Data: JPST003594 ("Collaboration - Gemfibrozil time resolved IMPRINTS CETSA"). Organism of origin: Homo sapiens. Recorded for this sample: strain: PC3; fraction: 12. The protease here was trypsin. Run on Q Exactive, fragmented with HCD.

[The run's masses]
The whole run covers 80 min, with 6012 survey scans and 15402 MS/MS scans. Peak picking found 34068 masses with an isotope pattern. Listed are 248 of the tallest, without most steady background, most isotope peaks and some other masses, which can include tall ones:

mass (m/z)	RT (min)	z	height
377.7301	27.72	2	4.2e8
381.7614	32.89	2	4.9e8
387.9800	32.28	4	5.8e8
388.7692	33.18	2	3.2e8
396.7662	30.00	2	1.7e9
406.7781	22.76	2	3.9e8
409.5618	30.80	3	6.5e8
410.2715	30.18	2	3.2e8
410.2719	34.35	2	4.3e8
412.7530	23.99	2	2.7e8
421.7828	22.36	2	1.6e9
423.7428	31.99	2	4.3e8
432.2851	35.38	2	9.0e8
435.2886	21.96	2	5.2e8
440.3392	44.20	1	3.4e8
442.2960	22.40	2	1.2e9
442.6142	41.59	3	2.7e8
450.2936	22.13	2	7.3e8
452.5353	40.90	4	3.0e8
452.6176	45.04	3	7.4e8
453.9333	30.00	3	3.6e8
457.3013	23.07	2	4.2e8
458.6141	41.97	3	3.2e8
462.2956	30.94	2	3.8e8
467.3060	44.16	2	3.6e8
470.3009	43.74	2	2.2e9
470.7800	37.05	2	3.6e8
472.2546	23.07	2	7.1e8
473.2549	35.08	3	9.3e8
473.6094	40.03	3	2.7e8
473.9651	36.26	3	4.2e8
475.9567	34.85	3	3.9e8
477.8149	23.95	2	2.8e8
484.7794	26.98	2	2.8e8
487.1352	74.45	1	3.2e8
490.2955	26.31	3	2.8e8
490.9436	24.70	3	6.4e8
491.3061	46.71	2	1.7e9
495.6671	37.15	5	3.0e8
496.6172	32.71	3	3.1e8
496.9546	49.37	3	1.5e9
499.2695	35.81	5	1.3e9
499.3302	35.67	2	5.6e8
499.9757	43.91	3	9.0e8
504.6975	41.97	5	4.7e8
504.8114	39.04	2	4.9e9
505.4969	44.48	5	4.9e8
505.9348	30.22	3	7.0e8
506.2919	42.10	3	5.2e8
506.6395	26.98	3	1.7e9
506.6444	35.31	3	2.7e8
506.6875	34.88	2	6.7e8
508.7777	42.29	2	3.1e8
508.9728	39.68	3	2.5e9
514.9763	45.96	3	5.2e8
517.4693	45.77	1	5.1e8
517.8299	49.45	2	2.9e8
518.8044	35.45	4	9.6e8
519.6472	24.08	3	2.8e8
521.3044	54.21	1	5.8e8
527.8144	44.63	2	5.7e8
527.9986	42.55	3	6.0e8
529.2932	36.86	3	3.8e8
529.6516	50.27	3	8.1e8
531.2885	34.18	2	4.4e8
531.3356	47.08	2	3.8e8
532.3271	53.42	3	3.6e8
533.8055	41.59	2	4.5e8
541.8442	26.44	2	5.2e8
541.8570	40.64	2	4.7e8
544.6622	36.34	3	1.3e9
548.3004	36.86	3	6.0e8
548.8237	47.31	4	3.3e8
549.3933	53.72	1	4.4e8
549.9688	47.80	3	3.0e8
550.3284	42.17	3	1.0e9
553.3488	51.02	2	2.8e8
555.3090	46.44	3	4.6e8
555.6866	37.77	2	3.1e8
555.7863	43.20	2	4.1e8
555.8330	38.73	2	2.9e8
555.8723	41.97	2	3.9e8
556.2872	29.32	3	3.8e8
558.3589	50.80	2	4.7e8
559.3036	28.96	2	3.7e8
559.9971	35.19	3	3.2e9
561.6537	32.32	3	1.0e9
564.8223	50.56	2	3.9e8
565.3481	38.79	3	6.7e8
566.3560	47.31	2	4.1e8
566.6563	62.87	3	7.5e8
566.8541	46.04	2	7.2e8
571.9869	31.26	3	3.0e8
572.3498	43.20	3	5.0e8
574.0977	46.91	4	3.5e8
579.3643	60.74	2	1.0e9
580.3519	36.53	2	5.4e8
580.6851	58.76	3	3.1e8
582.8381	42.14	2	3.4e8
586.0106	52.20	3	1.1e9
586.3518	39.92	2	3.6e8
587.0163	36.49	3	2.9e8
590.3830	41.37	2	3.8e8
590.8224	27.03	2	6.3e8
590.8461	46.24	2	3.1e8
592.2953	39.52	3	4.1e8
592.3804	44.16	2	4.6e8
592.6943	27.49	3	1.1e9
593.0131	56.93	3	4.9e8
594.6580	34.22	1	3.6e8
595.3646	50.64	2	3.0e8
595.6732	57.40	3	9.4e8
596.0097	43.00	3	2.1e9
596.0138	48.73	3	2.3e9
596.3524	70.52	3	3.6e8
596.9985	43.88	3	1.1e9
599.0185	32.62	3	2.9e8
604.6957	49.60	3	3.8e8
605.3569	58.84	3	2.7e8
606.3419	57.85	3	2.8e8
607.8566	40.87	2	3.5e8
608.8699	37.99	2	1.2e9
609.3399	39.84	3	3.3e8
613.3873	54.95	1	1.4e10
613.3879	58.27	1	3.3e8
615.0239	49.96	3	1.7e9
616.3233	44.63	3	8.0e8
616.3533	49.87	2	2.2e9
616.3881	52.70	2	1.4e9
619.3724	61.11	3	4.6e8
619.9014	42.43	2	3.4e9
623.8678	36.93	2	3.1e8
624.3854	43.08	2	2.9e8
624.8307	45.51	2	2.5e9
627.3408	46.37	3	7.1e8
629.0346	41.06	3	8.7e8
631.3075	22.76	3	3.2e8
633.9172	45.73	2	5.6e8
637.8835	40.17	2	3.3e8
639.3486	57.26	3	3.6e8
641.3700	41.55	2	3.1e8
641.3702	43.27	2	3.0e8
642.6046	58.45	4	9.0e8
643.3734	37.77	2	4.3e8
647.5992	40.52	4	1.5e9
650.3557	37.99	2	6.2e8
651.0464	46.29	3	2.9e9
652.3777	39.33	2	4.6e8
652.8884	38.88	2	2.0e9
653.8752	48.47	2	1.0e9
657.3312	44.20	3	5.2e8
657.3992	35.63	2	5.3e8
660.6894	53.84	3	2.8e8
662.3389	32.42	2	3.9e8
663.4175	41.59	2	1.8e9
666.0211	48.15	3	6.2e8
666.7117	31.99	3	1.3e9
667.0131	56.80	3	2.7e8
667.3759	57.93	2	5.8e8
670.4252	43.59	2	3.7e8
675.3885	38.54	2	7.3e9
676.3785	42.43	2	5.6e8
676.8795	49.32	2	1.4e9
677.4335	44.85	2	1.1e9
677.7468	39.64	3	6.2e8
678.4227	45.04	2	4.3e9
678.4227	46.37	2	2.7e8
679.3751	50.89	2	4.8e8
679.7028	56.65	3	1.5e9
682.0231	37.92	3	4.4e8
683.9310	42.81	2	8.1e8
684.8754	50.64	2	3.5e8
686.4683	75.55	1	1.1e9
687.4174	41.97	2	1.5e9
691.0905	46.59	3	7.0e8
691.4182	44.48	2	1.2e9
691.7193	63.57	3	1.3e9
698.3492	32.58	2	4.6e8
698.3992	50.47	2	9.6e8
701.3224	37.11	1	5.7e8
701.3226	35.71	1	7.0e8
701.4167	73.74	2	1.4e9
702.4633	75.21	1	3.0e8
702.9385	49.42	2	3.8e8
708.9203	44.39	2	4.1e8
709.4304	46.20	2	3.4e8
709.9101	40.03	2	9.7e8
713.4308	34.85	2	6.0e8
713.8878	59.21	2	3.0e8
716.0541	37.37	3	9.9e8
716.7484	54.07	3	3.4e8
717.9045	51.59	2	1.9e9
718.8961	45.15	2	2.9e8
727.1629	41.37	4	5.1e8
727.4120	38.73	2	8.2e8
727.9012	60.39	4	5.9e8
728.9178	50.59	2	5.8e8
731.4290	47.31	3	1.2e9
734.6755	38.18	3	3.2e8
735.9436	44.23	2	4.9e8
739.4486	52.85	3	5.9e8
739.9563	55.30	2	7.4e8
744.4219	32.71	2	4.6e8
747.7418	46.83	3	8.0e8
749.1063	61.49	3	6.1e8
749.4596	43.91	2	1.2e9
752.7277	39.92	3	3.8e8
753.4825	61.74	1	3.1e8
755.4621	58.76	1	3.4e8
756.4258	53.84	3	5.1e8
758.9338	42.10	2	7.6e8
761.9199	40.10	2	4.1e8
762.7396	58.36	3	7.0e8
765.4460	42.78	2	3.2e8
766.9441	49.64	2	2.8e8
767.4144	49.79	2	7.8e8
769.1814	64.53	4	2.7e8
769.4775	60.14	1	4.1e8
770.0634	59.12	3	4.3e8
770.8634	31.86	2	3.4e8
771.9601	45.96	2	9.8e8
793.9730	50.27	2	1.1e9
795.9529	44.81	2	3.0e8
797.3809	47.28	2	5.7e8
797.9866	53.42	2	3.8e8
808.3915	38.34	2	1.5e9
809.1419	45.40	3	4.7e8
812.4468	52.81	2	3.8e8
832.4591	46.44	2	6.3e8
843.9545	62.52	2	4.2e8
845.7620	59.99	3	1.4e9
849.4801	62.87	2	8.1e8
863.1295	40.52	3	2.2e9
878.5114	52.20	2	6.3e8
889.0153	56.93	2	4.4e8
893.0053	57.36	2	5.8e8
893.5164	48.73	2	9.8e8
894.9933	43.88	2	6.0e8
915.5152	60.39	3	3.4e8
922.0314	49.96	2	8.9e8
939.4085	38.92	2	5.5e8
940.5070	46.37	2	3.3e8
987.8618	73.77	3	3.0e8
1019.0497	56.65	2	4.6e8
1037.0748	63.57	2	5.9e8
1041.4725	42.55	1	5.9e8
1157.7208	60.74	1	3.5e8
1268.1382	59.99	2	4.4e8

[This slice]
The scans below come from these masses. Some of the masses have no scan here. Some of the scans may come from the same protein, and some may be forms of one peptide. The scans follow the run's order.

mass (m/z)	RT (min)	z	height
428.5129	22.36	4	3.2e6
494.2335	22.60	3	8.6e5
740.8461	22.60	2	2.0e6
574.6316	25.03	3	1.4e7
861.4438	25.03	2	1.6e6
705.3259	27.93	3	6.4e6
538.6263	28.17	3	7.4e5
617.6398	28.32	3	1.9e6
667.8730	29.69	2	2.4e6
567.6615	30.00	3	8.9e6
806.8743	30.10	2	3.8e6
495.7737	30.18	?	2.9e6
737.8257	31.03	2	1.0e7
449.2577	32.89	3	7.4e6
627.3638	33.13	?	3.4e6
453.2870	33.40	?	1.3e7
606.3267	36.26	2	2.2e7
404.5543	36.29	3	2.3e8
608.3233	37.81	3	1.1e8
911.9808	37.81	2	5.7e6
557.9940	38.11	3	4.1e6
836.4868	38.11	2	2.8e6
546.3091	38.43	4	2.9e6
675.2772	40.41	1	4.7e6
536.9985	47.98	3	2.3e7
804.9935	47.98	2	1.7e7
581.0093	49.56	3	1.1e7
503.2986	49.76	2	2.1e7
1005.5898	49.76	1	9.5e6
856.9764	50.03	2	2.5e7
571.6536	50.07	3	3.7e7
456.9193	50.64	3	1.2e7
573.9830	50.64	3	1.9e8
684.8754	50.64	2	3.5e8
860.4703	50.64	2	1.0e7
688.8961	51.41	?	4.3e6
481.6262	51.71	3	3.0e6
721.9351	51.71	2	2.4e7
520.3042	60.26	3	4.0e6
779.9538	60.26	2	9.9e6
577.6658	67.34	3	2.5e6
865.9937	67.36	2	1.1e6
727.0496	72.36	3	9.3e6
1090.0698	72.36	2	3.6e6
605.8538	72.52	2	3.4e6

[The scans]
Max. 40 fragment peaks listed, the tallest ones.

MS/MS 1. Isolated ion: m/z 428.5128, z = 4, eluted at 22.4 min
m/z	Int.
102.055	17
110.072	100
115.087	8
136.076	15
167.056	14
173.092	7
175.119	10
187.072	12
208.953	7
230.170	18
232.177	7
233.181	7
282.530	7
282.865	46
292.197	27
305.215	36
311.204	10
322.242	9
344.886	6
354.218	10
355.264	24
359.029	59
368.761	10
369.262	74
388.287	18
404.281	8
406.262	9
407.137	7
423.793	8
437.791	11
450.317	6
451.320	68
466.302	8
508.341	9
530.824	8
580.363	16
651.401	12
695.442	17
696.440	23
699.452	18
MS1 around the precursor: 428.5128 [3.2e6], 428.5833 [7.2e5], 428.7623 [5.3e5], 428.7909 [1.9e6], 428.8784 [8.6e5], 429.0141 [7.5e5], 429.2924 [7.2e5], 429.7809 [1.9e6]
Best match: (+304.21)-K(+304.21)HGEAEK(+304.21)
ID confidence: 99%
From: Zinc finger CCCH domain-containing protein 15 (ZC3H15, Q8WU90)
Assigned peaks: 110.07 is H immonium; 369.26 is b1^2+; 451.32 is y1; 305.22 is intact tag; 292.20 is b2^3+; 102.06 is E immonium; 580.36 is y2; 187.07 is GE internal; 651.40 is y3; 437.79 is b2^2+; 311.20 is b3^3+; 354.22 is b4^3+; 466.30 is b3^2+; 530.82 is b4^2+

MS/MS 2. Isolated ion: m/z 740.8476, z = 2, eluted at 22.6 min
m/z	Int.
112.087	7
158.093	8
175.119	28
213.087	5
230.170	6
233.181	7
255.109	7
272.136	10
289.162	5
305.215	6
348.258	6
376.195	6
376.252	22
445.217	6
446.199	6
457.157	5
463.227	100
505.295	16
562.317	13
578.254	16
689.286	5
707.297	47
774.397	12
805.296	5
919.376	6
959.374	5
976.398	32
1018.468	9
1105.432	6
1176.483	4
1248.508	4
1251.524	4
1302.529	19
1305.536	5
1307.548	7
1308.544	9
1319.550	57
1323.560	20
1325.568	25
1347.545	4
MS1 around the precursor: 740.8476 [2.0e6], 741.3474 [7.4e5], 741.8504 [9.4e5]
Best match: (+304.21)-AEGPDEDSSNR
ID confidence: 99%
From: Protein disulfide-isomerase A4 (PDIA4, P13667)
Assigned peaks: 463.23 is y4; 707.30 is y6; 976.40 is y9; 175.12 is y1; 376.25 is b1; 505.30 is b2; 578.25 is y5; 562.32 is b3; 774.40 is b5; 272.14 is y2-17; 1018.47 is b7; 158.09 is y1-17; 112.09 is R-17 immonium; 376.20 is y3; 919.38 is y8; 348.26 is a1; 305.22 is intact tag; 445.22 is y4-18; 1105.43 is y10; 446.20 is y4-17; 457.16 is PDED internal; 689.29 is y6-18; 213.09 is PD internal; 959.37 is y9-17; 805.30 is y7-17; 289.16 is y2

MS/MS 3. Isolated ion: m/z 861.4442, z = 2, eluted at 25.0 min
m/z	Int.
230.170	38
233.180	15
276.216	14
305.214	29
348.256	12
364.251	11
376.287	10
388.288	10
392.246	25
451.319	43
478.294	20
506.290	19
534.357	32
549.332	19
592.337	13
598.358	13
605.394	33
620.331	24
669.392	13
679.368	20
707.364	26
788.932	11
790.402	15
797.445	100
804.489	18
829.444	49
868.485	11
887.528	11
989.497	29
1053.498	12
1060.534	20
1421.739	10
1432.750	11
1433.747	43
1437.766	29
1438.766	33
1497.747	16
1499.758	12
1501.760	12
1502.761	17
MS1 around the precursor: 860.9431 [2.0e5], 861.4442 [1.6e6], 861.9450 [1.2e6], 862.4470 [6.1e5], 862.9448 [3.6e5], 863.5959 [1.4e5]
Best match: (+304.21)-SNNSM(+15.99)AQAM(+15.99)K(+304.21)
ID confidence: 99%
From: Charged multivesicular body protein 2a (CHMP2A, O43633)
Assigned peaks: 797.45 is y4; 829.44 is precursor-64^2+; 451.32 is y1; 605.39 is y3-64; 534.36 is y2-64; 989.50 is b7-64; 305.21 is intact tag; 707.36 is b4; 392.25 is b1; 620.33 is b3; 679.37 is a4; 478.29 is a2; 1060.53 is b8-64; 506.29 is b2; 804.49 is y5-64; 790.40 is b5-64; 598.36 is y2; 592.34 is a3; 669.39 is y3; 1053.50 is b7; 868.49 is y5; 364.25 is a1

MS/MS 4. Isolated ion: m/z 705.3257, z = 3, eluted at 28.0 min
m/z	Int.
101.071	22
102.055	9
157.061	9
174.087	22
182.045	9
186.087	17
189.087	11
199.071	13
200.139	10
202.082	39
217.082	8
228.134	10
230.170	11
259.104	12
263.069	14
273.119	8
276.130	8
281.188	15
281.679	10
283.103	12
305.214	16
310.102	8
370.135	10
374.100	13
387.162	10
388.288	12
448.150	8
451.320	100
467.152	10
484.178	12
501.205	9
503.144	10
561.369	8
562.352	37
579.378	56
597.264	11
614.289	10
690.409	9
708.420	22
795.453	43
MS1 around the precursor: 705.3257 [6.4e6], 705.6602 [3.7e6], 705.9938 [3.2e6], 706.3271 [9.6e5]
Best match: NSGQNLEEDM(+15.99)GQSEQK(+304.21)
ID confidence: 99%
From: GrpE protein homolog 1, mitochondrial (GRPEL1, Q9HAV7)
Assigned peaks: 451.32 is y1; 579.38 is y2; 795.45 is y4; 202.08 is b2; 562.35 is y2-17; 101.07 is Q immonium; 708.42 is y3; 174.09 is a2; 186.09 is GQ internal; 305.21 is intact tag; 263.07 is DM(+15.99) internal; 199.07 is SE-18 internal; 259.10 is b3; 484.18 is b5-17; 597.26 is b6-17; 189.09 is SE-28 internal; 228.13 is NL internal; 387.16 is b4; 281.68 is y2-17^2+; 614.29 is b6; 200.14 is NL-28 internal; 370.14 is b4-17; 690.41 is y3-18; 102.06 is E immonium; 501.21 is b5; 217.08 is SE internal; 561.37 is y2-18; 448.15 is DM(+15.99)GQ internal; 273.12 is SGQ internal

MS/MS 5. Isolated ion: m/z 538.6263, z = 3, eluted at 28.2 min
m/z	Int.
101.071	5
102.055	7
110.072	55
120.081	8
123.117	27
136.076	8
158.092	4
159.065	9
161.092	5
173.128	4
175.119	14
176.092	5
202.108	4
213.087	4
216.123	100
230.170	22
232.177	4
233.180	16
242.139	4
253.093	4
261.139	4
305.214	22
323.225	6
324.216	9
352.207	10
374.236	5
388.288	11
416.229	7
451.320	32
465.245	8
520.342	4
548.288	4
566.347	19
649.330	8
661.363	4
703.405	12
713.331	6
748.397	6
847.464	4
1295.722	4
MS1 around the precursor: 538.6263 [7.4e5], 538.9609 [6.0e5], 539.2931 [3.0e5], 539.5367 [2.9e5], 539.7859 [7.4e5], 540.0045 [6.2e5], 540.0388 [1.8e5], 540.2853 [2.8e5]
Best match: (+304.21)-C(+57.02)M(+15.99)TVVHDK(+304.21)
ID confidence: 99%
From: C-Jun-amino-terminal kinase-interacting protein 4 (SPAG9, O60271)
Assigned peaks: 110.07 is H immonium; 451.32 is y1; 305.21 is intact tag; 566.35 is y2; 703.41 is y3; 352.21 is y3^2+; 465.25 is b1; 649.33 is b3-64; 748.40 is b4-64; 713.33 is b3; 847.46 is b5-64

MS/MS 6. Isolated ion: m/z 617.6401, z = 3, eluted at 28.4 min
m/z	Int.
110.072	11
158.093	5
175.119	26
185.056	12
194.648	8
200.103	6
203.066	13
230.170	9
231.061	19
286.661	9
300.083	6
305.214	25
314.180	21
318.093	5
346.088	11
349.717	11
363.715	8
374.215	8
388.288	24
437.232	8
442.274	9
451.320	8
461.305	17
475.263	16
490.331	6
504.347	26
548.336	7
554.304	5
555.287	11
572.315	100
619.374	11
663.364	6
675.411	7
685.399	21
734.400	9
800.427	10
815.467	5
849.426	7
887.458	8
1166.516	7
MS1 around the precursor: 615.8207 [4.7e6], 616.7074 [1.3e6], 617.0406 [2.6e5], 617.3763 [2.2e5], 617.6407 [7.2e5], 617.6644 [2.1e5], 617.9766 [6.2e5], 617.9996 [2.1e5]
Best match: AK(+304.21)DDDDSDIPTAQR
ID confidence: 99%
From: C-Jun-amino-terminal kinase-interacting protein 4 (SPAG9, O60271)
Assigned peaks: 572.32 is y5; 504.35 is b2; 175.12 is y1; 305.21 is intact tag; 685.40 is y6; 231.06 is DD internal; 475.26 is y4; 203.07 is DS internal; 185.06 is DS-18 internal; 555.29 is y5-17; 346.09 is DDD internal; 619.37 is b3; 800.43 is y7; 734.40 is b4; 286.66 is y5^2+; 887.46 is y8; 374.22 is y3; 849.43 is b5; 1166.52 is b8; 548.34 is K(+304.21)D internal; 663.36 is K(+304.21)DD internal; 300.08 is DDS-18 internal; 200.10 is AQ internal; 554.30 is y5-18; 318.09 is DDS internal; 158.09 is y1-17

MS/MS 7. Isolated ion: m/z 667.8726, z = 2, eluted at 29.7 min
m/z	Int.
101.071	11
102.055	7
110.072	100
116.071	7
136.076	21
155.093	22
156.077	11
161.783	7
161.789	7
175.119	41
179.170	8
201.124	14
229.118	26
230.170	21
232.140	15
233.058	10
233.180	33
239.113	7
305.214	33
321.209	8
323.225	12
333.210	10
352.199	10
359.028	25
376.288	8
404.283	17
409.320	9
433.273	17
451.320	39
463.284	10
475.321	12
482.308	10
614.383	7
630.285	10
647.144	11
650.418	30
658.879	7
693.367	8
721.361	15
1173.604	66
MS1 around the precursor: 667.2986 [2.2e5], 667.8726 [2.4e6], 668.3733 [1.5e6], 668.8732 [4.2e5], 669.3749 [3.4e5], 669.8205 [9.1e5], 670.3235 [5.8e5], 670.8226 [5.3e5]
Best match: no confident match

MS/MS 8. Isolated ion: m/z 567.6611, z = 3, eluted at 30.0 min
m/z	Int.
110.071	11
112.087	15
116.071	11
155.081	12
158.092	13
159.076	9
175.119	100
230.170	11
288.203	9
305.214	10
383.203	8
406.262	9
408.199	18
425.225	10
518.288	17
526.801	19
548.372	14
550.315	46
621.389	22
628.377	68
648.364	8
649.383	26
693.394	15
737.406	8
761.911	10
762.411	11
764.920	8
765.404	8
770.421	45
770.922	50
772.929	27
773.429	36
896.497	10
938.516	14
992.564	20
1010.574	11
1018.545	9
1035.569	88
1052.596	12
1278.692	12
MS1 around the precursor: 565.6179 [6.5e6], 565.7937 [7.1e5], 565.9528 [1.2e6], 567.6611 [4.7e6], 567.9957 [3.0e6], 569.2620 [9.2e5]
Best match: (+304.21)-TSGVPGNRPGSVIR
ID confidence: 90%
From: C-Jun-amino-terminal kinase-interacting protein 4 (SPAG9, O60271)
Assigned peaks: 175.12 is y1; 1035.57 is y10-17; 628.38 is y6; 550.32 is b3; 649.38 is b4; 621.39 is a4; 526.80 is y10^2+; 518.29 is y10-17^2+; 112.09 is R-17 immonium; 938.52 is y9-17; 158.09 is y1-17; 1052.60 is y10; 1278.69 is y13-17; 155.08 is PG internal; 305.21 is intact tag; 425.23 is PGNR internal; 288.20 is y2; 406.26 is b1; 648.36 is y13^2+

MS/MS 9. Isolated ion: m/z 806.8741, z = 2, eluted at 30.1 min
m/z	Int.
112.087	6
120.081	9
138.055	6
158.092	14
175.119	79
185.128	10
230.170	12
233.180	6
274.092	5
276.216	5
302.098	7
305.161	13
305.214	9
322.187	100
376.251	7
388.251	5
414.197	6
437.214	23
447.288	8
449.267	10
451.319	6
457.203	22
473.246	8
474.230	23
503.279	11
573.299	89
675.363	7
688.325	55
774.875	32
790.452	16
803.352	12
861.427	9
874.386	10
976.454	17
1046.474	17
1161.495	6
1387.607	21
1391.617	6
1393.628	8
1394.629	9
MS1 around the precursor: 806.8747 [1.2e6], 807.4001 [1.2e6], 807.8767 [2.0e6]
Best match: (+304.21)-M(+15.99)DATAN(+0.98)DVPSDR
ID confidence: 99%
From: Protein disulfide-isomerase A4 (PDIA4, P13667)
Assigned peaks: 573.30 is y5; 175.12 is y1; 688.33 is y6; 774.88 is precursor-64^2+; 474.23 is y4; 457.20 is y4-17; 1046.47 is y10; 976.45 is b7-64; 158.09 is y1-17; 803.35 is y7; 503.28 is b2-64; 874.39 is y8; 861.43 is b6-64; 305.21 is intact tag; 675.36 is b4-64; 302.10 is AN(+0.98)D internal; 1161.50 is y11; 112.09 is R-17 immonium

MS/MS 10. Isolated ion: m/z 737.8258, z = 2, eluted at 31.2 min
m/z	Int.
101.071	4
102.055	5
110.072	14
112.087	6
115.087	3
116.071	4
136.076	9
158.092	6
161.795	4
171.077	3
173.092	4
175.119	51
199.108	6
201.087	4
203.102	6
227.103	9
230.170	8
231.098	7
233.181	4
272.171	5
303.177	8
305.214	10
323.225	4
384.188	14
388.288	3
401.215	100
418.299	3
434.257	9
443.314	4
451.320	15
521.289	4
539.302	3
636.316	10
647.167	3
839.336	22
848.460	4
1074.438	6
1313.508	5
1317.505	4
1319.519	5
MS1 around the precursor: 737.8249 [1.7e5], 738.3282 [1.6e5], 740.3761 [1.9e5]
Best match: (+304.21)-ESN(+0.98)C(+57.02)YDPER
ID confidence: 98%
From: Clathrin heavy chain 1 (CLTC, Q00610)
Assigned peaks: 401.22 is y3; 175.12 is y1; 839.34 is y6; 384.19 is y3-17; 636.32 is b3; 305.21 is intact tag; 227.10 is PE internal; 136.08 is Y immonium; 434.26 is b1; 158.09 is y1-17; 1074.44 is b6; 112.09 is R-17 immonium; 199.11 is PE-28 internal; 102.06 is E immonium; 521.29 is b2

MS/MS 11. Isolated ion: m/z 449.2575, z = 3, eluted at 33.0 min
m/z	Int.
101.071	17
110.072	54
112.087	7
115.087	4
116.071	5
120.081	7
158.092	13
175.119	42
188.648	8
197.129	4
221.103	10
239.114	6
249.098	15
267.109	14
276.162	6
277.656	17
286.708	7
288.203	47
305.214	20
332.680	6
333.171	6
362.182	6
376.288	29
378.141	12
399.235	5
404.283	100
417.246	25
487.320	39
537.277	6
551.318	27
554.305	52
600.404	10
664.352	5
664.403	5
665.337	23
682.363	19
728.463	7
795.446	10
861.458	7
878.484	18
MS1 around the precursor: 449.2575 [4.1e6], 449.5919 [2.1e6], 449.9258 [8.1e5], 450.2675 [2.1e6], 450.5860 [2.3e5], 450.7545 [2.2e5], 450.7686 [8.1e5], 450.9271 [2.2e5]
Best match: (+304.21)-VM(+15.99)LQHELR
ID confidence: 99%
From: Proteasome activator complex subunit 4 (PSME4, Q14997)
Assigned peaks: 404.28 is b1; 110.07 is H immonium; 554.31 is y4; 288.20 is y2; 175.12 is y1; 487.32 is b2-64; 376.29 is a1; 551.32 is b2; 417.25 is y3; 665.34 is y5-17; 305.21 is intact tag; 682.36 is y5; 878.48 is y7-64; 277.66 is y4^2+; 101.07 is Q immonium; 249.10 is HE-18 internal; 267.11 is HE internal; 158.09 is y1-17; 600.40 is b3-64; 795.45 is y6; 112.09 is R-17 immonium; 728.46 is b4-64; 332.68 is y5-18^2+; 239.11 is HE-28 internal; 333.17 is y5-17^2+; 537.28 is y4-17; 664.40 is b3; 399.24 is y3-18; 664.35 is y5-18

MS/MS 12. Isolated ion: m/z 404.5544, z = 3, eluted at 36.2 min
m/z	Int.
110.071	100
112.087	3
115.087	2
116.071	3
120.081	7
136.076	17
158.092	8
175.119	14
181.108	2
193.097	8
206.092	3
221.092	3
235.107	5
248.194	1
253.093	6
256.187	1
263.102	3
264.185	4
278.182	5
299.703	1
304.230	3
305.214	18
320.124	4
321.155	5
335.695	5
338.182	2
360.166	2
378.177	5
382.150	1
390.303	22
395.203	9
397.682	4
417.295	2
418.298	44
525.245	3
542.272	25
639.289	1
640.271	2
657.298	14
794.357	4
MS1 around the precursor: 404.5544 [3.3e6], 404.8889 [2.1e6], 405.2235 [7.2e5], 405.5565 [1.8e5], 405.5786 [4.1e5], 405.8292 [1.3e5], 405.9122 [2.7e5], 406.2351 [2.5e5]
Best match: (+304.21)-LHDFGYR
ID confidence: 99%
From: Nicotinamide phosphoribosyltransferase (NAMPT, P43490)
Assigned peaks: 110.07 is H immonium; 418.30 is b1; 542.27 is y4; 390.30 is a1; 305.21 is intact tag; 136.08 is Y immonium; 657.30 is y5; 175.12 is y1; 395.20 is y3; 158.09 is y1-17; 193.10 is GY-28 internal; 120.08 is F immonium; 253.09 is HD internal; 235.11 is DF-28 internal; 335.70 is b3^2+; 278.18 is b2^2+; 321.16 is y2-17; 378.18 is y3-17; 794.36 is y6; 320.12 is DFG internal; 397.68 is y6^2+; 525.25 is y4-17; 263.10 is DF internal; 112.09 is R-17 immonium; 221.09 is GY internal; 338.18 is y2; 640.27 is y5-17; 639.29 is y5-18

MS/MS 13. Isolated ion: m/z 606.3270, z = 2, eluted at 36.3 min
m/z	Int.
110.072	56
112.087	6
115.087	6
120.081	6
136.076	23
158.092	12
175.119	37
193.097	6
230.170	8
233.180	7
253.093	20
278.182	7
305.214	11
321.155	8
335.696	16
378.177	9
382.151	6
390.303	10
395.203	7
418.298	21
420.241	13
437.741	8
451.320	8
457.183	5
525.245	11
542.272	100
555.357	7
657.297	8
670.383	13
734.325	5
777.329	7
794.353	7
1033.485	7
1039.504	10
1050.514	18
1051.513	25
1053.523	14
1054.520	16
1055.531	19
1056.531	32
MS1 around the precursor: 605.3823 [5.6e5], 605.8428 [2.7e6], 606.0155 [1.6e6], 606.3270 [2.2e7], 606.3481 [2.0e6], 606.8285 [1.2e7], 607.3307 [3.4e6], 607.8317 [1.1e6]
Same neutral mass as scan 12, in a different charge state and at about the same time. Recurring here: scan 12's b1, y1, y3, y4, y5 and y6.
Best match: (+304.21)-LHDFGYR
ID confidence: 99%
From: Nicotinamide phosphoribosyltransferase (NAMPT, P43490)
Assigned peaks: 542.27 is y4; 110.07 is H immonium; 175.12 is y1; 136.08 is Y immonium; 418.30 is b1; 253.09 is HD internal; 670.38 is b3; 158.09 is y1-17; 525.25 is y4-17; 305.21 is intact tag; 390.30 is a1; 378.18 is y3-17; 657.30 is y5; 321.16 is y2-17; 437.74 is b5^2+; 555.36 is b2; 777.33 is y6-17; 395.20 is y3; 794.35 is y6; 120.08 is F immonium; 112.09 is R-17 immonium; 457.18 is HDFG internal

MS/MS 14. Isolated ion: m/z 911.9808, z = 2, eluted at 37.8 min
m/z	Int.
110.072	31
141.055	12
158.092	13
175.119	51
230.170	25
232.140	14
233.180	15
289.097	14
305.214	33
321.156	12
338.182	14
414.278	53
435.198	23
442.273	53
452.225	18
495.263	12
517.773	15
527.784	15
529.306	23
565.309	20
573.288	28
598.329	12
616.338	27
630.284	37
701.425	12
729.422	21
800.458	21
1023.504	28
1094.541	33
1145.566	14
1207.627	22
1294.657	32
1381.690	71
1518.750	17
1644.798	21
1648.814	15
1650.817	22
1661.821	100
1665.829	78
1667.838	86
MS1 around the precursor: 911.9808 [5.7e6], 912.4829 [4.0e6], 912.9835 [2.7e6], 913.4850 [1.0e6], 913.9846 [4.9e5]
Best match: (+304.21)-HSSLAGC(+57.02)QIINYR
ID confidence: 99%
From: Clathrin heavy chain 1 (CLTC, Q00610)
Assigned peaks: 1381.69 is y12; 414.28 is a1; 442.27 is b1; 175.12 is y1; 1094.54 is y9; 305.21 is intact tag; 1294.66 is y11; 110.07 is H immonium; 573.29 is b8^2+; 1023.50 is y8; 616.34 is b3; 529.31 is b2; 435.20 is y3-17; 1207.63 is y10; 729.42 is b4; 800.46 is b5; 565.31 is y4; 452.23 is y3; 289.10 is C(+57.02)Q internal; 338.18 is y2; 1145.57 is b8; 158.09 is y1-17; 598.33 is b3-18; 321.16 is y2-17; 701.43 is a4

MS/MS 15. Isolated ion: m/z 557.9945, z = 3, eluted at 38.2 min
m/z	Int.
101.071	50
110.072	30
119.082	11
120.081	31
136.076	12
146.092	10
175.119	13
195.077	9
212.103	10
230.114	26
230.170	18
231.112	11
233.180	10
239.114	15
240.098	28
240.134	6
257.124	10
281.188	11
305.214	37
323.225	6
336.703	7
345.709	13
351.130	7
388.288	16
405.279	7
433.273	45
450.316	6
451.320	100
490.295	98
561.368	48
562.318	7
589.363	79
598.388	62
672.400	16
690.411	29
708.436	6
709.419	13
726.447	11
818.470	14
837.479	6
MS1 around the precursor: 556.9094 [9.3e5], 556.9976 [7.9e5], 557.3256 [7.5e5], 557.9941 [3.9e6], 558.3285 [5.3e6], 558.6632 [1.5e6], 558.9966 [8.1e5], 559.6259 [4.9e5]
Best match: (+304.21)-QGVTQQQFK(+304.21)
ID confidence: 99%
From: Proteasome activator complex subunit 4 (PSME4, Q14997)
Assigned peaks: 451.32 is y1; 490.30 is b2; 589.36 is b3; 598.39 is y2; 101.07 is Q immonium; 561.37 is a3; 433.27 is b1; 305.21 is intact tag; 120.08 is F immonium; 690.41 is b4; 230.11 is TQ internal; 672.40 is b4-18; 818.47 is b5; 709.42 is y3-17; 726.45 is y3; 212.10 is TQ-18 internal; 257.12 is QQ internal; 405.28 is a1; 708.44 is y3-18; 837.48 is y4-17

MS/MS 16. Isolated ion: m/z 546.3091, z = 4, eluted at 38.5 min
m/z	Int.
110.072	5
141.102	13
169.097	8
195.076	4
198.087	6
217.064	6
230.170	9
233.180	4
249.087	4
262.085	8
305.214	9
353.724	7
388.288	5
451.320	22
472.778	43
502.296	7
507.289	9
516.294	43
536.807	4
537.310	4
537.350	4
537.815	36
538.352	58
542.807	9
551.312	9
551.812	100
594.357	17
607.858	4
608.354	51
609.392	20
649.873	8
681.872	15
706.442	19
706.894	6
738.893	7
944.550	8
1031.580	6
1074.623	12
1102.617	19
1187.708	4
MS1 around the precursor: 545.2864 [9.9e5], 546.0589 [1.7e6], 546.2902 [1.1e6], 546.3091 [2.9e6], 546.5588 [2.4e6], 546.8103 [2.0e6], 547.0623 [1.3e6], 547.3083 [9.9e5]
Best match: (+304.21)-RPISADSAIM(+15.99)NPASK(+304.21)
ID confidence: 99%
From: Clathrin heavy chain 1 (CLTC, Q00610)
Assigned peaks: 551.81 is b8^2+; 538.35 is y2; 608.35 is b9^2+; 472.78 is b6^2+; 516.29 is b7^2+; 451.32 is y1; 609.39 is y3; 1102.62 is b8; 706.44 is y4; 681.87 is b10^2+; 141.10 is PA-28 internal; 1074.62 is a8; 507.29 is b7-18^2+; 542.81 is b8-18^2+; 305.21 is intact tag; 944.55 is b6; 262.09 is M(+15.99)N internal; 169.10 is PA internal; 738.89 is b11^2+; 353.72 is y4^2+; 1031.58 is b7

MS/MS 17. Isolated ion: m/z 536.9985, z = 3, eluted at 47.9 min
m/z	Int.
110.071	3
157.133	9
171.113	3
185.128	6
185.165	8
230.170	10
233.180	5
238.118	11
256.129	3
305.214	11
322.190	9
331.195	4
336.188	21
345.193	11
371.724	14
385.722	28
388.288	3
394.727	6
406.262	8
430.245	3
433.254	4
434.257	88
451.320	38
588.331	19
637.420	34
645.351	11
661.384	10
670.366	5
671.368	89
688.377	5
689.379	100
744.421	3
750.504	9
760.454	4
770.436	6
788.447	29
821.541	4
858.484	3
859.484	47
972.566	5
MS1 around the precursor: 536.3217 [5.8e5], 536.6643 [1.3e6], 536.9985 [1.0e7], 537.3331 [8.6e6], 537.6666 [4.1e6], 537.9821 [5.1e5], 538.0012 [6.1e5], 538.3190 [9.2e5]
Best match: (+304.21)-EPGTVALVSK(+304.21)
ID confidence: 99%
From: GrpE protein homolog 1, mitochondrial (GRPEL1, Q9HAV7)
Assigned peaks: 689.38 is b4; 671.37 is b4-18; 434.26 is b1; 859.48 is b6; 451.32 is y1; 637.42 is y3; 788.45 is b5; 588.33 is b3; 238.12 is PGT-18 internal; 305.21 is intact tag; 661.38 is a4; 750.50 is y4; 157.13 is AL-28 internal; 406.26 is a1; 185.13 is AL internal; 770.44 is b5-18; 972.57 is b7; 760.45 is a5; 821.54 is y5; 256.13 is PGT internal; 171.11 is VA internal

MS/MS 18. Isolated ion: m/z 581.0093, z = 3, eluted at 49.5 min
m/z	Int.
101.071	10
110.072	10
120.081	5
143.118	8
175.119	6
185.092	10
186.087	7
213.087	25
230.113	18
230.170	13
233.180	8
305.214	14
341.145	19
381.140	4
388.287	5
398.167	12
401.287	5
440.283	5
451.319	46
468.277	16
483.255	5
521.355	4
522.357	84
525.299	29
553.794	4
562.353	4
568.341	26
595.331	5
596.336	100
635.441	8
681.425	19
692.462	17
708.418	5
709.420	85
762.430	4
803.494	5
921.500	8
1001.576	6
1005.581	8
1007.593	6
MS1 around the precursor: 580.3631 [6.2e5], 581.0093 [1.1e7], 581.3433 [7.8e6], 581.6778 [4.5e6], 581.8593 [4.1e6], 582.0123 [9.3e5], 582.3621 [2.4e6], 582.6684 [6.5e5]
Best match: (+304.21)-YGALPDQGIAK(+304.21)
ID confidence: 99%
From: Immunoglobulin-binding protein 1 (IGBP1, P78318)
Assigned peaks: 596.34 is b3; 709.42 is b4; 522.36 is y2; 451.32 is y1; 525.30 is b2; 568.34 is a3; 213.09 is PD internal; 341.15 is PDQ internal; 681.43 is a4; 692.46 is y4; 468.28 is b1; 305.21 is intact tag; 398.17 is PDQG internal; 101.07 is Q immonium; 185.09 is PD-28 internal; 921.50 is b6; 635.44 is y3; 186.09 is QG internal; 803.49 is y5-17; 440.28 is a1

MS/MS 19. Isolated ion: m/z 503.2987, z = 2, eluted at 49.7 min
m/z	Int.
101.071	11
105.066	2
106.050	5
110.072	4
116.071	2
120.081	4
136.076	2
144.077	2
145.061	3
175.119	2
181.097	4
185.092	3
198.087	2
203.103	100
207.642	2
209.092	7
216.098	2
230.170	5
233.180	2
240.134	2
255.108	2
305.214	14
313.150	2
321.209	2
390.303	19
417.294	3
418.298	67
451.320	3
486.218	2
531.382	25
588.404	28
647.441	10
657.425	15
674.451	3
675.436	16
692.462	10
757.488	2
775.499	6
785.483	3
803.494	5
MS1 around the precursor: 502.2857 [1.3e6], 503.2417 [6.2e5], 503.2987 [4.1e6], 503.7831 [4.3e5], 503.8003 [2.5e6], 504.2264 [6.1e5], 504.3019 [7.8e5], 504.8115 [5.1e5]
Best match: (+304.21)-LLGSQPS
ID confidence: 99%
From: Ubiquilin-1 (UBQLN1, Q9UMX0) (or a close relative)
Assigned peaks: 203.10 is y2; 418.30 is b1; 588.40 is b3; 531.38 is b2; 390.30 is a1; 675.44 is b4; 657.43 is b4-18; 305.21 is intact tag; 101.07 is Q immonium; 647.44 is a4; 775.50 is a5; 106.05 is y1; 803.49 is b5; 185.09 is y2-18; 785.48 is b5-18; 145.06 is GS internal; 198.09 is SQ-18 internal; 216.10 is SQ internal; 313.15 is y3-18

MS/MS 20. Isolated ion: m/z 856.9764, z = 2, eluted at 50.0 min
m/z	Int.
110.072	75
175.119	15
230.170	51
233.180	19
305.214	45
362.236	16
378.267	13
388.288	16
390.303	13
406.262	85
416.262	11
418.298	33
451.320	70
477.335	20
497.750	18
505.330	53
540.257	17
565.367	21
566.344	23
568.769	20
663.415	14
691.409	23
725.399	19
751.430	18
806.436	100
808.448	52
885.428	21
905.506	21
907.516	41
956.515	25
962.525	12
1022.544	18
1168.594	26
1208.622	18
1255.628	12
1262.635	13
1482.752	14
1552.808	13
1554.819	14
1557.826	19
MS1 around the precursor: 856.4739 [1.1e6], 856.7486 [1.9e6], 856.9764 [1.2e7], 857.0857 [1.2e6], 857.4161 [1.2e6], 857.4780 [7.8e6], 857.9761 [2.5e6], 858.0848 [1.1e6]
Best match: (+304.21)-TVWDVGGQDK(+304.21)
ID confidence: 99%
From: ADP-ribosylation factor 1 (ARF1, P84077) (or a close relative)
Assigned peaks: 806.44 is b4; 406.26 is b1; 451.32 is y1; 505.33 is b2; 808.45 is y5; 305.21 is intact tag; 907.52 is y6; 566.34 is y2; 691.41 is b3; 905.51 is b5; 477.34 is a2; 1208.62 is y8; 751.43 is y4; 1022.54 is y7; 663.42 is a3; 1262.64 is b9; 378.27 is a1; 962.53 is b6

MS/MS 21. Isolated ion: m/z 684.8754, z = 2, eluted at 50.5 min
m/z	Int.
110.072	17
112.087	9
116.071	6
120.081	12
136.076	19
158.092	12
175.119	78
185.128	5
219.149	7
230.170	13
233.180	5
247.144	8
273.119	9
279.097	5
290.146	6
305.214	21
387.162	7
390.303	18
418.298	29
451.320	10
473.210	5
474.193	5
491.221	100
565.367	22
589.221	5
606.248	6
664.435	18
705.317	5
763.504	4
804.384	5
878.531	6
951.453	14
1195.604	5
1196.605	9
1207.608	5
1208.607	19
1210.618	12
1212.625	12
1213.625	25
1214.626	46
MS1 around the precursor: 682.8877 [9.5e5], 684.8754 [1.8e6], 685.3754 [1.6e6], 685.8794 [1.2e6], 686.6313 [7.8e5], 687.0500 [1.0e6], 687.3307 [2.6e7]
Best match: (+304.21)-IFVVDSNDR
ID confidence: 99%
From: ADP-ribosylation factor 1 (ARF1, P84077) (or a close relative)
Assigned peaks: 491.22 is y4; 175.12 is y1; 418.30 is b1; 565.37 is b2; 305.21 is intact tag; 390.30 is a1; 664.44 is b3; 951.45 is y8; 158.09 is y1-17; 120.08 is F immonium; 273.12 is y2-17; 112.09 is R-17 immonium; 247.14 is FV internal; 387.16 is y3-17; 219.15 is FV-28 internal; 606.25 is y5; 290.15 is y2; 878.53 is b5; 474.19 is y4-17; 473.21 is y4-18; 705.32 is y6; 804.38 is y7; 589.22 is y5-17; 763.50 is b4

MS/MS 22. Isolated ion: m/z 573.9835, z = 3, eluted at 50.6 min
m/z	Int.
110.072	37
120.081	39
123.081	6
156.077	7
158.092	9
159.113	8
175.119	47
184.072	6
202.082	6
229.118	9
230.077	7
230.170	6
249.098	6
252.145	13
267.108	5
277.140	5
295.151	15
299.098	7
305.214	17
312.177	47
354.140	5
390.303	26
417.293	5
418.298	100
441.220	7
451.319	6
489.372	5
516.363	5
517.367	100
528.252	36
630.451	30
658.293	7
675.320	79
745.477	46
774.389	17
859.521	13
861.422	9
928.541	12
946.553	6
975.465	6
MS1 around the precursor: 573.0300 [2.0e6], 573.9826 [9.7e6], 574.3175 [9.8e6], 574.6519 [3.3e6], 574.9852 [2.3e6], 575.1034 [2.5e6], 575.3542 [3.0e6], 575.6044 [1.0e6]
Best match: (+304.21)-IVLDNSVFSEHR
ID confidence: 99%
From: Clathrin heavy chain 1 (CLTC, Q00610) (or a close relative)
Assigned peaks: 418.30 is b1; 517.37 is b2; 675.32 is y5; 312.18 is y2; 175.12 is y1; 745.48 is b4; 120.08 is F immonium; 110.07 is H immonium; 528.25 is y4; 630.45 is b3; 390.30 is a1; 774.39 is y6; 305.21 is intact tag; 295.15 is y2-17; 859.52 is b5; 928.54 is b6-18; 861.42 is y7; 158.09 is y1-17; 229.12 is LD internal; 230.08 is DN internal; 441.22 is y3; 658.29 is y5-17; 184.07 is NS-18 internal; 202.08 is NS internal; 249.10 is EH-18 internal; 975.47 is y8; 946.55 is b6; 489.37 is a2; 267.11 is EH internal; 354.14 is SEH internal

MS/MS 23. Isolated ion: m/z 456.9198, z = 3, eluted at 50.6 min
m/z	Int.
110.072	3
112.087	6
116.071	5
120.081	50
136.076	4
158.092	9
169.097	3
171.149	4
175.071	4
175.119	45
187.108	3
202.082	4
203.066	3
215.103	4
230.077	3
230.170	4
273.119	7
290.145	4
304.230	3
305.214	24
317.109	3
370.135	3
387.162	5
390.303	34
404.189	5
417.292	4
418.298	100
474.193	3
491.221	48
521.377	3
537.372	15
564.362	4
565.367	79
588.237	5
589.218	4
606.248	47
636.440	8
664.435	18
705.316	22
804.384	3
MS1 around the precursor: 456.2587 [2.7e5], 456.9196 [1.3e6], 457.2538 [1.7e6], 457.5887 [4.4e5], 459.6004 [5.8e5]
Same neutral mass as scan 21, at another charge and at about the same time. Recurring here: scan 21's b2, b3, y1, y2, y4, y5, y6 and y7.
Best match: (+304.21)-IFVVDSNDR
ID confidence: 99%
From: ADP-ribosylation factor 1 (ARF1, P84077) (or a close relative)
Assigned peaks: 418.30 is b1; 565.37 is b2; 120.08 is F immonium; 491.22 is y4; 606.25 is y5; 175.12 is y1; 390.30 is a1; 305.21 is intact tag; 705.32 is y6; 664.44 is b3; 537.37 is a2; 158.09 is y1-17; 636.44 is a3; 273.12 is y2-17; 112.09 is R-17 immonium; 588.24 is y5-18; 404.19 is y3; 387.16 is y3-17; 175.07 is DS-28 internal; 215.10 is VD internal; 589.22 is y5-17; 202.08 is SN internal; 290.15 is y2; 203.07 is DS internal; 187.11 is VD-28 internal; 474.19 is y4-17; 230.08 is ND internal; 804.38 is y7; 317.11 is DSN internal

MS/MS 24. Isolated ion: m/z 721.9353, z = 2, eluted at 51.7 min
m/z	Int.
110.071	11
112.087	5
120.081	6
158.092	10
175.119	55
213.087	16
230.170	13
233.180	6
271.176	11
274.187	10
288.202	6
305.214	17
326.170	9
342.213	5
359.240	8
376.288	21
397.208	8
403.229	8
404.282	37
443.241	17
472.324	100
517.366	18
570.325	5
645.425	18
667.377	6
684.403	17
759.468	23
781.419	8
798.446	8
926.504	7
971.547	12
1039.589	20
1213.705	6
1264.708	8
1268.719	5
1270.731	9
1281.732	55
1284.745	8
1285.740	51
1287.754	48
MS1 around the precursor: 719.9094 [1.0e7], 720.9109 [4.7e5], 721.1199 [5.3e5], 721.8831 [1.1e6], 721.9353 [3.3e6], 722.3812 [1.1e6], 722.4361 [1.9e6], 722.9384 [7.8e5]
Best match: (+304.21)-VLQNPDLALR
ID confidence: 99%
From: Clathrin heavy chain 1 (CLTC, Q00610)
Assigned peaks: 472.32 is y4; 175.12 is y1; 404.28 is b1; 759.47 is b4; 376.29 is a1; 1039.59 is y9; 645.43 is b3; 517.37 is b2; 684.40 is y6; 305.21 is intact tag; 213.09 is PD internal; 971.55 is b6; 271.18 is y2-17; 158.09 is y1-17; 326.17 is PDL internal; 798.45 is y7; 781.42 is y7-17; 359.24 is y3; 397.21 is PDLA internal; 926.50 is y8; 288.20 is y2; 667.38 is y6-17; 570.33 is y5-17; 342.21 is y3-17; 112.09 is R-17 immonium

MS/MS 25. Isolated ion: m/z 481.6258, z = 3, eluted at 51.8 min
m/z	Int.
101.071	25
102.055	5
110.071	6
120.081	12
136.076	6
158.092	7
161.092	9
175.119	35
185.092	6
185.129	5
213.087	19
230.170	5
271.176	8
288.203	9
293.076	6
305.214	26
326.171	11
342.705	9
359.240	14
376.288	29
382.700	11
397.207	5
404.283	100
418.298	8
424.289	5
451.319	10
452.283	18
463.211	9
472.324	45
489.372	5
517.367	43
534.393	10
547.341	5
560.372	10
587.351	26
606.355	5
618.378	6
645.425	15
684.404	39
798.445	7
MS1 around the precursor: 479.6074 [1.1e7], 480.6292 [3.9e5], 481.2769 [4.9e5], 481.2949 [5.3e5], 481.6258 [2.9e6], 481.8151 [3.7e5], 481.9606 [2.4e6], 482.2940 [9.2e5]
The same neutral mass as scan 24, at another charge and at about the same time. Recurring here: scan 24's b2, b3, y1, y2, y3, y4, y6 and y7.
Best match: (+304.21)-VLQNPDLALR
ID confidence: 99%
From: Clathrin heavy chain 1 (CLTC, Q00610)
Assigned peaks: 404.28 is b1; 472.32 is y4; 517.37 is b2; 684.40 is y6; 175.12 is y1; 376.29 is a1; 587.35 is y5; 305.21 is intact tag; 101.07 is Q immonium; 213.09 is PD internal; 645.43 is b3; 359.24 is y3; 326.17 is PDL internal; 288.20 is y2; 342.71 is y6^2+; 271.18 is y2-17; 158.09 is y1-17; 798.45 is y7; 185.09 is PD-28 internal; 185.13 is LA internal; 489.37 is a2; 397.21 is PDLA internal

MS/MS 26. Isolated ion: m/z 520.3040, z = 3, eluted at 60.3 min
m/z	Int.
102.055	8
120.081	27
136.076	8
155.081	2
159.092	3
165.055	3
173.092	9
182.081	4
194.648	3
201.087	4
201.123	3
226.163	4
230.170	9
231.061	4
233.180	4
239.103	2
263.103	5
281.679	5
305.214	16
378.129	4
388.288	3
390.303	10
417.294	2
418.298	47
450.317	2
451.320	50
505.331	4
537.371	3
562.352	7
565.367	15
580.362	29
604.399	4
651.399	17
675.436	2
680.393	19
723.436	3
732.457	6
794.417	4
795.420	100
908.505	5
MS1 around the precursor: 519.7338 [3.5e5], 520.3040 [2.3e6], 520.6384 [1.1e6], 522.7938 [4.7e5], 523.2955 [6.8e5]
Best match: (+304.21)-LFDDLAEK(+304.21)
ID confidence: 99%
From: Proteasome activator complex subunit 4 (PSME4, Q14997)
Assigned peaks: 795.42 is b4; 451.32 is y1; 418.30 is b1; 580.36 is y2; 120.08 is F immonium; 680.39 is b3; 651.40 is y3; 305.21 is intact tag; 565.37 is b2; 390.30 is a1; 173.09 is AE-28 internal; 102.06 is E immonium; 562.35 is y2-18; 281.68 is y2-18^2+; 263.10 is FD internal; 908.51 is b5; 201.09 is AE internal; 378.13 is FDD internal; 226.16 is y1^2+; 231.06 is DD internal; 537.37 is a2

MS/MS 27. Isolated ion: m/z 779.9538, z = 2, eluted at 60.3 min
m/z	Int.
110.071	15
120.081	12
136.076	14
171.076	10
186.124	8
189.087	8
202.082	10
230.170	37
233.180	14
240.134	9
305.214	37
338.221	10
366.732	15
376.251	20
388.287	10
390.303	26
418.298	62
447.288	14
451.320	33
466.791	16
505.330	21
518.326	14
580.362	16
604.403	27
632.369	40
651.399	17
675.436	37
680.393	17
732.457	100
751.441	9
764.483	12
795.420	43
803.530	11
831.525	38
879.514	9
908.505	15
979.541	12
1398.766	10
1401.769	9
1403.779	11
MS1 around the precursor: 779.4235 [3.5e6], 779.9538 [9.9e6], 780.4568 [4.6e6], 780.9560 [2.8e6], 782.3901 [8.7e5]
Same neutral mass as scan 26, in a different charge state and at about the same time. The peaks in common include that scan's b1, b3, b4, b5, y1, y2 and y3.
Best match: (+304.21)-LFDDLAEK(+304.21)
ID confidence: 99%
From: Proteasome activator complex subunit 4 (PSME4, Q14997)
Assigned peaks: 418.30 is b1; 795.42 is b4; 305.21 is intact tag; 451.32 is y1; 390.30 is a1; 680.39 is b3; 651.40 is y3; 580.36 is y2; 908.51 is b5; 979.54 is b6; 120.08 is F immonium; 764.48 is y4; 879.51 is y5

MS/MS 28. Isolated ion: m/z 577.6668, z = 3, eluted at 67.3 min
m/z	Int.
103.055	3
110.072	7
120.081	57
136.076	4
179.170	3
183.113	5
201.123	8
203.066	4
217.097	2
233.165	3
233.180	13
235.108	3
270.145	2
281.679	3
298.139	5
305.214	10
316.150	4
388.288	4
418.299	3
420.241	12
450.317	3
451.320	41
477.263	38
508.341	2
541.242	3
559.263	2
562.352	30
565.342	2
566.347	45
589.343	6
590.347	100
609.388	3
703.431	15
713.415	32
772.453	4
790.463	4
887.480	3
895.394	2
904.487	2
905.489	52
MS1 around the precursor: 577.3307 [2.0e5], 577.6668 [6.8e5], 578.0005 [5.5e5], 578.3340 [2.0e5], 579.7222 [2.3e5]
Best match: (+304.21)-DGIISDIFDK(+304.21)
ID confidence: 99%
From: Interferon-induced, double-stranded RNA-activated protein kinase (EIF2AK2, P19525)
Assigned peaks: 590.35 is b3; 120.08 is F immonium; 905.49 is b6; 566.35 is y2; 451.32 is y1; 477.26 is b2; 713.42 is y3; 562.35 is a3; 703.43 is b4; 420.24 is b1; 305.21 is intact tag; 201.12 is IS internal; 298.14 is ISD-18 internal; 183.11 is IS-18 internal; 203.07 is SD internal; 790.46 is b5; 316.15 is ISD internal; 772.45 is b5-18; 887.48 is b6-18

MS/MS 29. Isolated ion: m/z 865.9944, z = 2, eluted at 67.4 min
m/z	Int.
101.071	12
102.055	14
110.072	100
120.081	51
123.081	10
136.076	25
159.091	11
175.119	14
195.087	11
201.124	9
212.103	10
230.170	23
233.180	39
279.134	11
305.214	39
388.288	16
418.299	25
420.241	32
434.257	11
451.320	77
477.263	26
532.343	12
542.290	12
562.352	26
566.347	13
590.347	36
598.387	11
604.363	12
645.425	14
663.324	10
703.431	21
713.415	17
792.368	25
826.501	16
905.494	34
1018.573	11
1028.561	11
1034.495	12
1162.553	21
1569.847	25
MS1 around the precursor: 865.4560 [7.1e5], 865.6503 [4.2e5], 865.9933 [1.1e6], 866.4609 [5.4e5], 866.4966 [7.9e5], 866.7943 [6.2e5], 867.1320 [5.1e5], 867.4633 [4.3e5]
The same neutral mass as scan 28, in a different charge state and at about the same time. Recurring here: that scan's b1, b2, b3, b4, b6, y1, y2 and y3.
Best match: (+304.21)-DGIISDIFDK(+304.21)
ID confidence: 99%
From: Interferon-induced, double-stranded RNA-activated protein kinase (EIF2AK2, P19525)
Assigned peaks: 451.32 is y1; 120.08 is F immonium; 305.21 is intact tag; 590.35 is b3; 905.49 is b6; 420.24 is b1; 562.35 is a3; 477.26 is b2; 703.43 is b4; 713.42 is y3; 826.50 is y4; 566.35 is y2; 1028.56 is y6; 1018.57 is b7; 201.12 is IS internal

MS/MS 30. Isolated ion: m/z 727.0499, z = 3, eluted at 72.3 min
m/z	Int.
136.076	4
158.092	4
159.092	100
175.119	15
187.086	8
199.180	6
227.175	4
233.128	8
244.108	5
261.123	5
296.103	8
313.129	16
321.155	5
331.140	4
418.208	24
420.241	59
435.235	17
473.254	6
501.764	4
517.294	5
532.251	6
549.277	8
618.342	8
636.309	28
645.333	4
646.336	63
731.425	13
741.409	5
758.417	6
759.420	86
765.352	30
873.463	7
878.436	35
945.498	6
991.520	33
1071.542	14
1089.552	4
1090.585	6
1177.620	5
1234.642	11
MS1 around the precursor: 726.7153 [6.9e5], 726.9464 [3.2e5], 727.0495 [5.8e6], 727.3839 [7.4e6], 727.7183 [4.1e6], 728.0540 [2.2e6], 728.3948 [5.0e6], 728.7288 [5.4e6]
Best match: (+304.21)-DPELWGSVLLESNPYR
ID confidence: 99%
From: Clathrin heavy chain 1 (CLTC, Q00610)
Assigned peaks: 159.09 is W immonium; 759.42 is b4; 646.34 is b3; 420.24 is b1; 878.44 is y7; 991.52 is y8; 765.35 is y6; 636.31 is y5; 418.21 is y3-17; 435.24 is y3; 313.13 is WGS-18 internal; 175.12 is y1; 1071.54 is b7-18; 731.43 is a4; 1234.64 is y11; 618.34 is a3; 233.13 is PY-28 internal; 549.28 is y4; 199.18 is LL-28 internal; 1090.59 is y9; 945.50 is b5; 532.25 is y4-17; 261.12 is PY internal; 321.16 is y2-17; 741.41 is b4-18; 244.11 is WG internal; 1177.62 is y10; 517.29 is b2; 227.18 is LL internal; 1089.55 is b7; 136.08 is Y immonium; 158.09 is y1-17; 331.14 is WGS internal

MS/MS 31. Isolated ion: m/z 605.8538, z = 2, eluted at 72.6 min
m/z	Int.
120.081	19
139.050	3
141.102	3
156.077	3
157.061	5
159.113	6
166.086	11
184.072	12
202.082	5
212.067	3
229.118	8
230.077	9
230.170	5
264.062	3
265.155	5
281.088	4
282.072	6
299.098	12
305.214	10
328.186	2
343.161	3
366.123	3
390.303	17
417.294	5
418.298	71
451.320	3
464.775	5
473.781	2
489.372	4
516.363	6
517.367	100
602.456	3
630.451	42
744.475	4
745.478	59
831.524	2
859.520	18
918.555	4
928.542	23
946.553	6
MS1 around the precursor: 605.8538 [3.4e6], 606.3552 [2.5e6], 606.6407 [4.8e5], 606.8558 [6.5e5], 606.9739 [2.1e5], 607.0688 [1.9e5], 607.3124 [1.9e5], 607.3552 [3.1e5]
Against scan 22, the neutral mass is about 509.24 Da lighter. Shared peaks include that scan's b1, b2, b3, b4, b5 and b6. Moved by the same mass: scan 22's y5 to 166.09 (y1 here), y6 to 265.16 (y2 here).
Best match: (+304.21)-IVLDNSVF
ID confidence: 99%
From: Clathrin heavy chain 1 (CLTC, Q00610) (or a close relative)
Assigned peaks: 517.37 is b2; 418.30 is b1; 745.48 is b4; 630.45 is b3; 928.54 is b6-18; 120.08 is F immonium; 859.52 is b5; 390.30 is a1; 184.07 is NS-18 internal; 166.09 is y1; 305.21 is intact tag; 230.08 is DN internal; 229.12 is LD internal; 946.55 is b6; 265.16 is y2; 202.08 is NS internal; 489.37 is a2; 918.56 is a6; 602.46 is a3; 343.16 is LDN internal; 831.52 is a5; 328.19 is VLD internal

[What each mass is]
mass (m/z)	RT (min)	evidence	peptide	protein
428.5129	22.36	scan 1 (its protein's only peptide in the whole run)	(+304.21)-K(+304.21)HGEAEK(+304.21)	ZC3H15 (rests on one peptide)
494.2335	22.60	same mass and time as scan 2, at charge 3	(+304.21)-AEGPDEDSSNR	PDIA4
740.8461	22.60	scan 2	(+304.21)-AEGPDEDSSNR	PDIA4
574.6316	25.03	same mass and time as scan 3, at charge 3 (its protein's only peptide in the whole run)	(+304.21)-SNNSM(+15.99)AQAM(+15.99)K(+304.21)	CHMP2A (rests on one peptide)
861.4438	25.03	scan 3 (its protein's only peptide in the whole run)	(+304.21)-SNNSM(+15.99)AQAM(+15.99)K(+304.21)	CHMP2A (rests on one peptide)
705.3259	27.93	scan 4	NSGQNLEEDM(+15.99)GQSEQK(+304.21)	GRPEL1
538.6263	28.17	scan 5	(+304.21)-C(+57.02)M(+15.99)TVVHDK(+304.21)	SPAG9
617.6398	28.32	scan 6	AK(+304.21)DDDDSDIPTAQR	SPAG9
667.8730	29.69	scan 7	no label	-
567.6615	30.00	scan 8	(+304.21)-TSGVPGNRPGSVIR	SPAG9
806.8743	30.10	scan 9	(+304.21)-M(+15.99)DATAN(+0.98)DVPSDR	PDIA4
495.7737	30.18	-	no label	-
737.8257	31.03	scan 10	(+304.21)-ESN(+0.98)C(+57.02)YDPER	CLTC
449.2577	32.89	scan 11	(+304.21)-VM(+15.99)LQHELR	PSME4
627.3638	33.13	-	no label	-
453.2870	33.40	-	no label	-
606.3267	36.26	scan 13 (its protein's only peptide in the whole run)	(+304.21)-LHDFGYR	NAMPT (rests on one peptide)
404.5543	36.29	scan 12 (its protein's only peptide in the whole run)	(+304.21)-LHDFGYR	NAMPT (rests on one peptide)
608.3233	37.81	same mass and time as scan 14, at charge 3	(+304.21)-HSSLAGC(+57.02)QIINYR	CLTC
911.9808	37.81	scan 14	(+304.21)-HSSLAGC(+57.02)QIINYR	CLTC
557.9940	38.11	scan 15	(+304.21)-QGVTQQQFK(+304.21)	PSME4
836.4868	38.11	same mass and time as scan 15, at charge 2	(+304.21)-QGVTQQQFK(+304.21)	PSME4
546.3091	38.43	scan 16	(+304.21)-RPISADSAIM(+15.99)NPASK(+304.21)	CLTC
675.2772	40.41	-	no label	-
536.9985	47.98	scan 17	(+304.21)-EPGTVALVSK(+304.21)	GRPEL1
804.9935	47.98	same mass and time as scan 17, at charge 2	(+304.21)-EPGTVALVSK(+304.21)	GRPEL1
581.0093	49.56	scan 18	(+304.21)-YGALPDQGIAK(+304.21)	IGBP1
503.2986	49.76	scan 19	(+304.21)-LLGSQPS	UBQLN1 (or a close relative)
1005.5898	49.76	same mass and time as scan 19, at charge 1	(+304.21)-LLGSQPS	UBQLN1 (or a close relative)
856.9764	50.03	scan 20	(+304.21)-TVWDVGGQDK(+304.21)	ARF1 (or a close relative)
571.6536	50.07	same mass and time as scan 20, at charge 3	(+304.21)-TVWDVGGQDK(+304.21)	ARF1 (or a close relative)
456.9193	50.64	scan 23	(+304.21)-IFVVDSNDR	ARF1 (or a close relative)
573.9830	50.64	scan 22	(+304.21)-IVLDNSVFSEHR	CLTC (or a close relative)
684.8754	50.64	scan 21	(+304.21)-IFVVDSNDR	ARF1 (or a close relative)
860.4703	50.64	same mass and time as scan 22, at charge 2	(+304.21)-IVLDNSVFSEHR	CLTC (or a close relative)
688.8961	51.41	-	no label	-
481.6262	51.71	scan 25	(+304.21)-VLQNPDLALR	CLTC
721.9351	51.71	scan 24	(+304.21)-VLQNPDLALR	CLTC
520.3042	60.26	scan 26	(+304.21)-LFDDLAEK(+304.21)	PSME4
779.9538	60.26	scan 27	(+304.21)-LFDDLAEK(+304.21)	PSME4
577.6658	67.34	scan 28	(+304.21)-DGIISDIFDK(+304.21)	EIF2AK2
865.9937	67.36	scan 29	(+304.21)-DGIISDIFDK(+304.21)	EIF2AK2
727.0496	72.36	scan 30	(+304.21)-DPELWGSVLLESNPYR	CLTC
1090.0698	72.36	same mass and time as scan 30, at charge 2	(+304.21)-DPELWGSVLLESNPYR	CLTC
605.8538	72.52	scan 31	(+304.21)-IVLDNSVF	CLTC (or a close relative)

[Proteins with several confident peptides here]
- Scans 2 and 9: 2 peptides of Protein disulfide-isomerase A4 (PDIA4, P13667). These scans cover residues 24-34 and 583-594 of its 645 residues.
- Scans 4 and 17: 2 peptides of GrpE protein homolog 1, mitochondrial (GRPEL1, Q9HAV7). These scans cover residues 35-50 and 187-196 of its 217 residues.
- Scans 5, 6 and 8: 3 peptides of C-Jun-amino-terminal kinase-interacting protein 4 (SPAG9, O60271). These scans cover residues 487-500, 1052-1059 and 1178-1191 of its 1321 residues.
- Scans 10, 14, 16, 22, 24, 25, 30 and 31: 7 peptides of Clathrin heavy chain 1 (CLTC, Q00610). These scans cover residues 64-78, 145-157, 341-350, 750-758, 952-967 and 1011-1022 of its 1675 residues. 2 of the peptides could also come from a close relative.
- Scans 11, 15, 26 and 27: 3 peptides of Proteasome activator complex subunit 4 (PSME4, Q14997). These scans cover residues 944-951, 1017-1025 and 1075-1082 of its 1843 residues.
- Scans 20, 21 and 23: 2 peptides of ADP-ribosylation factor 1 (ARF1, P84077). These scans cover residues 64-73 and 89-97 of its 181 residues. Each could also come from a close relative.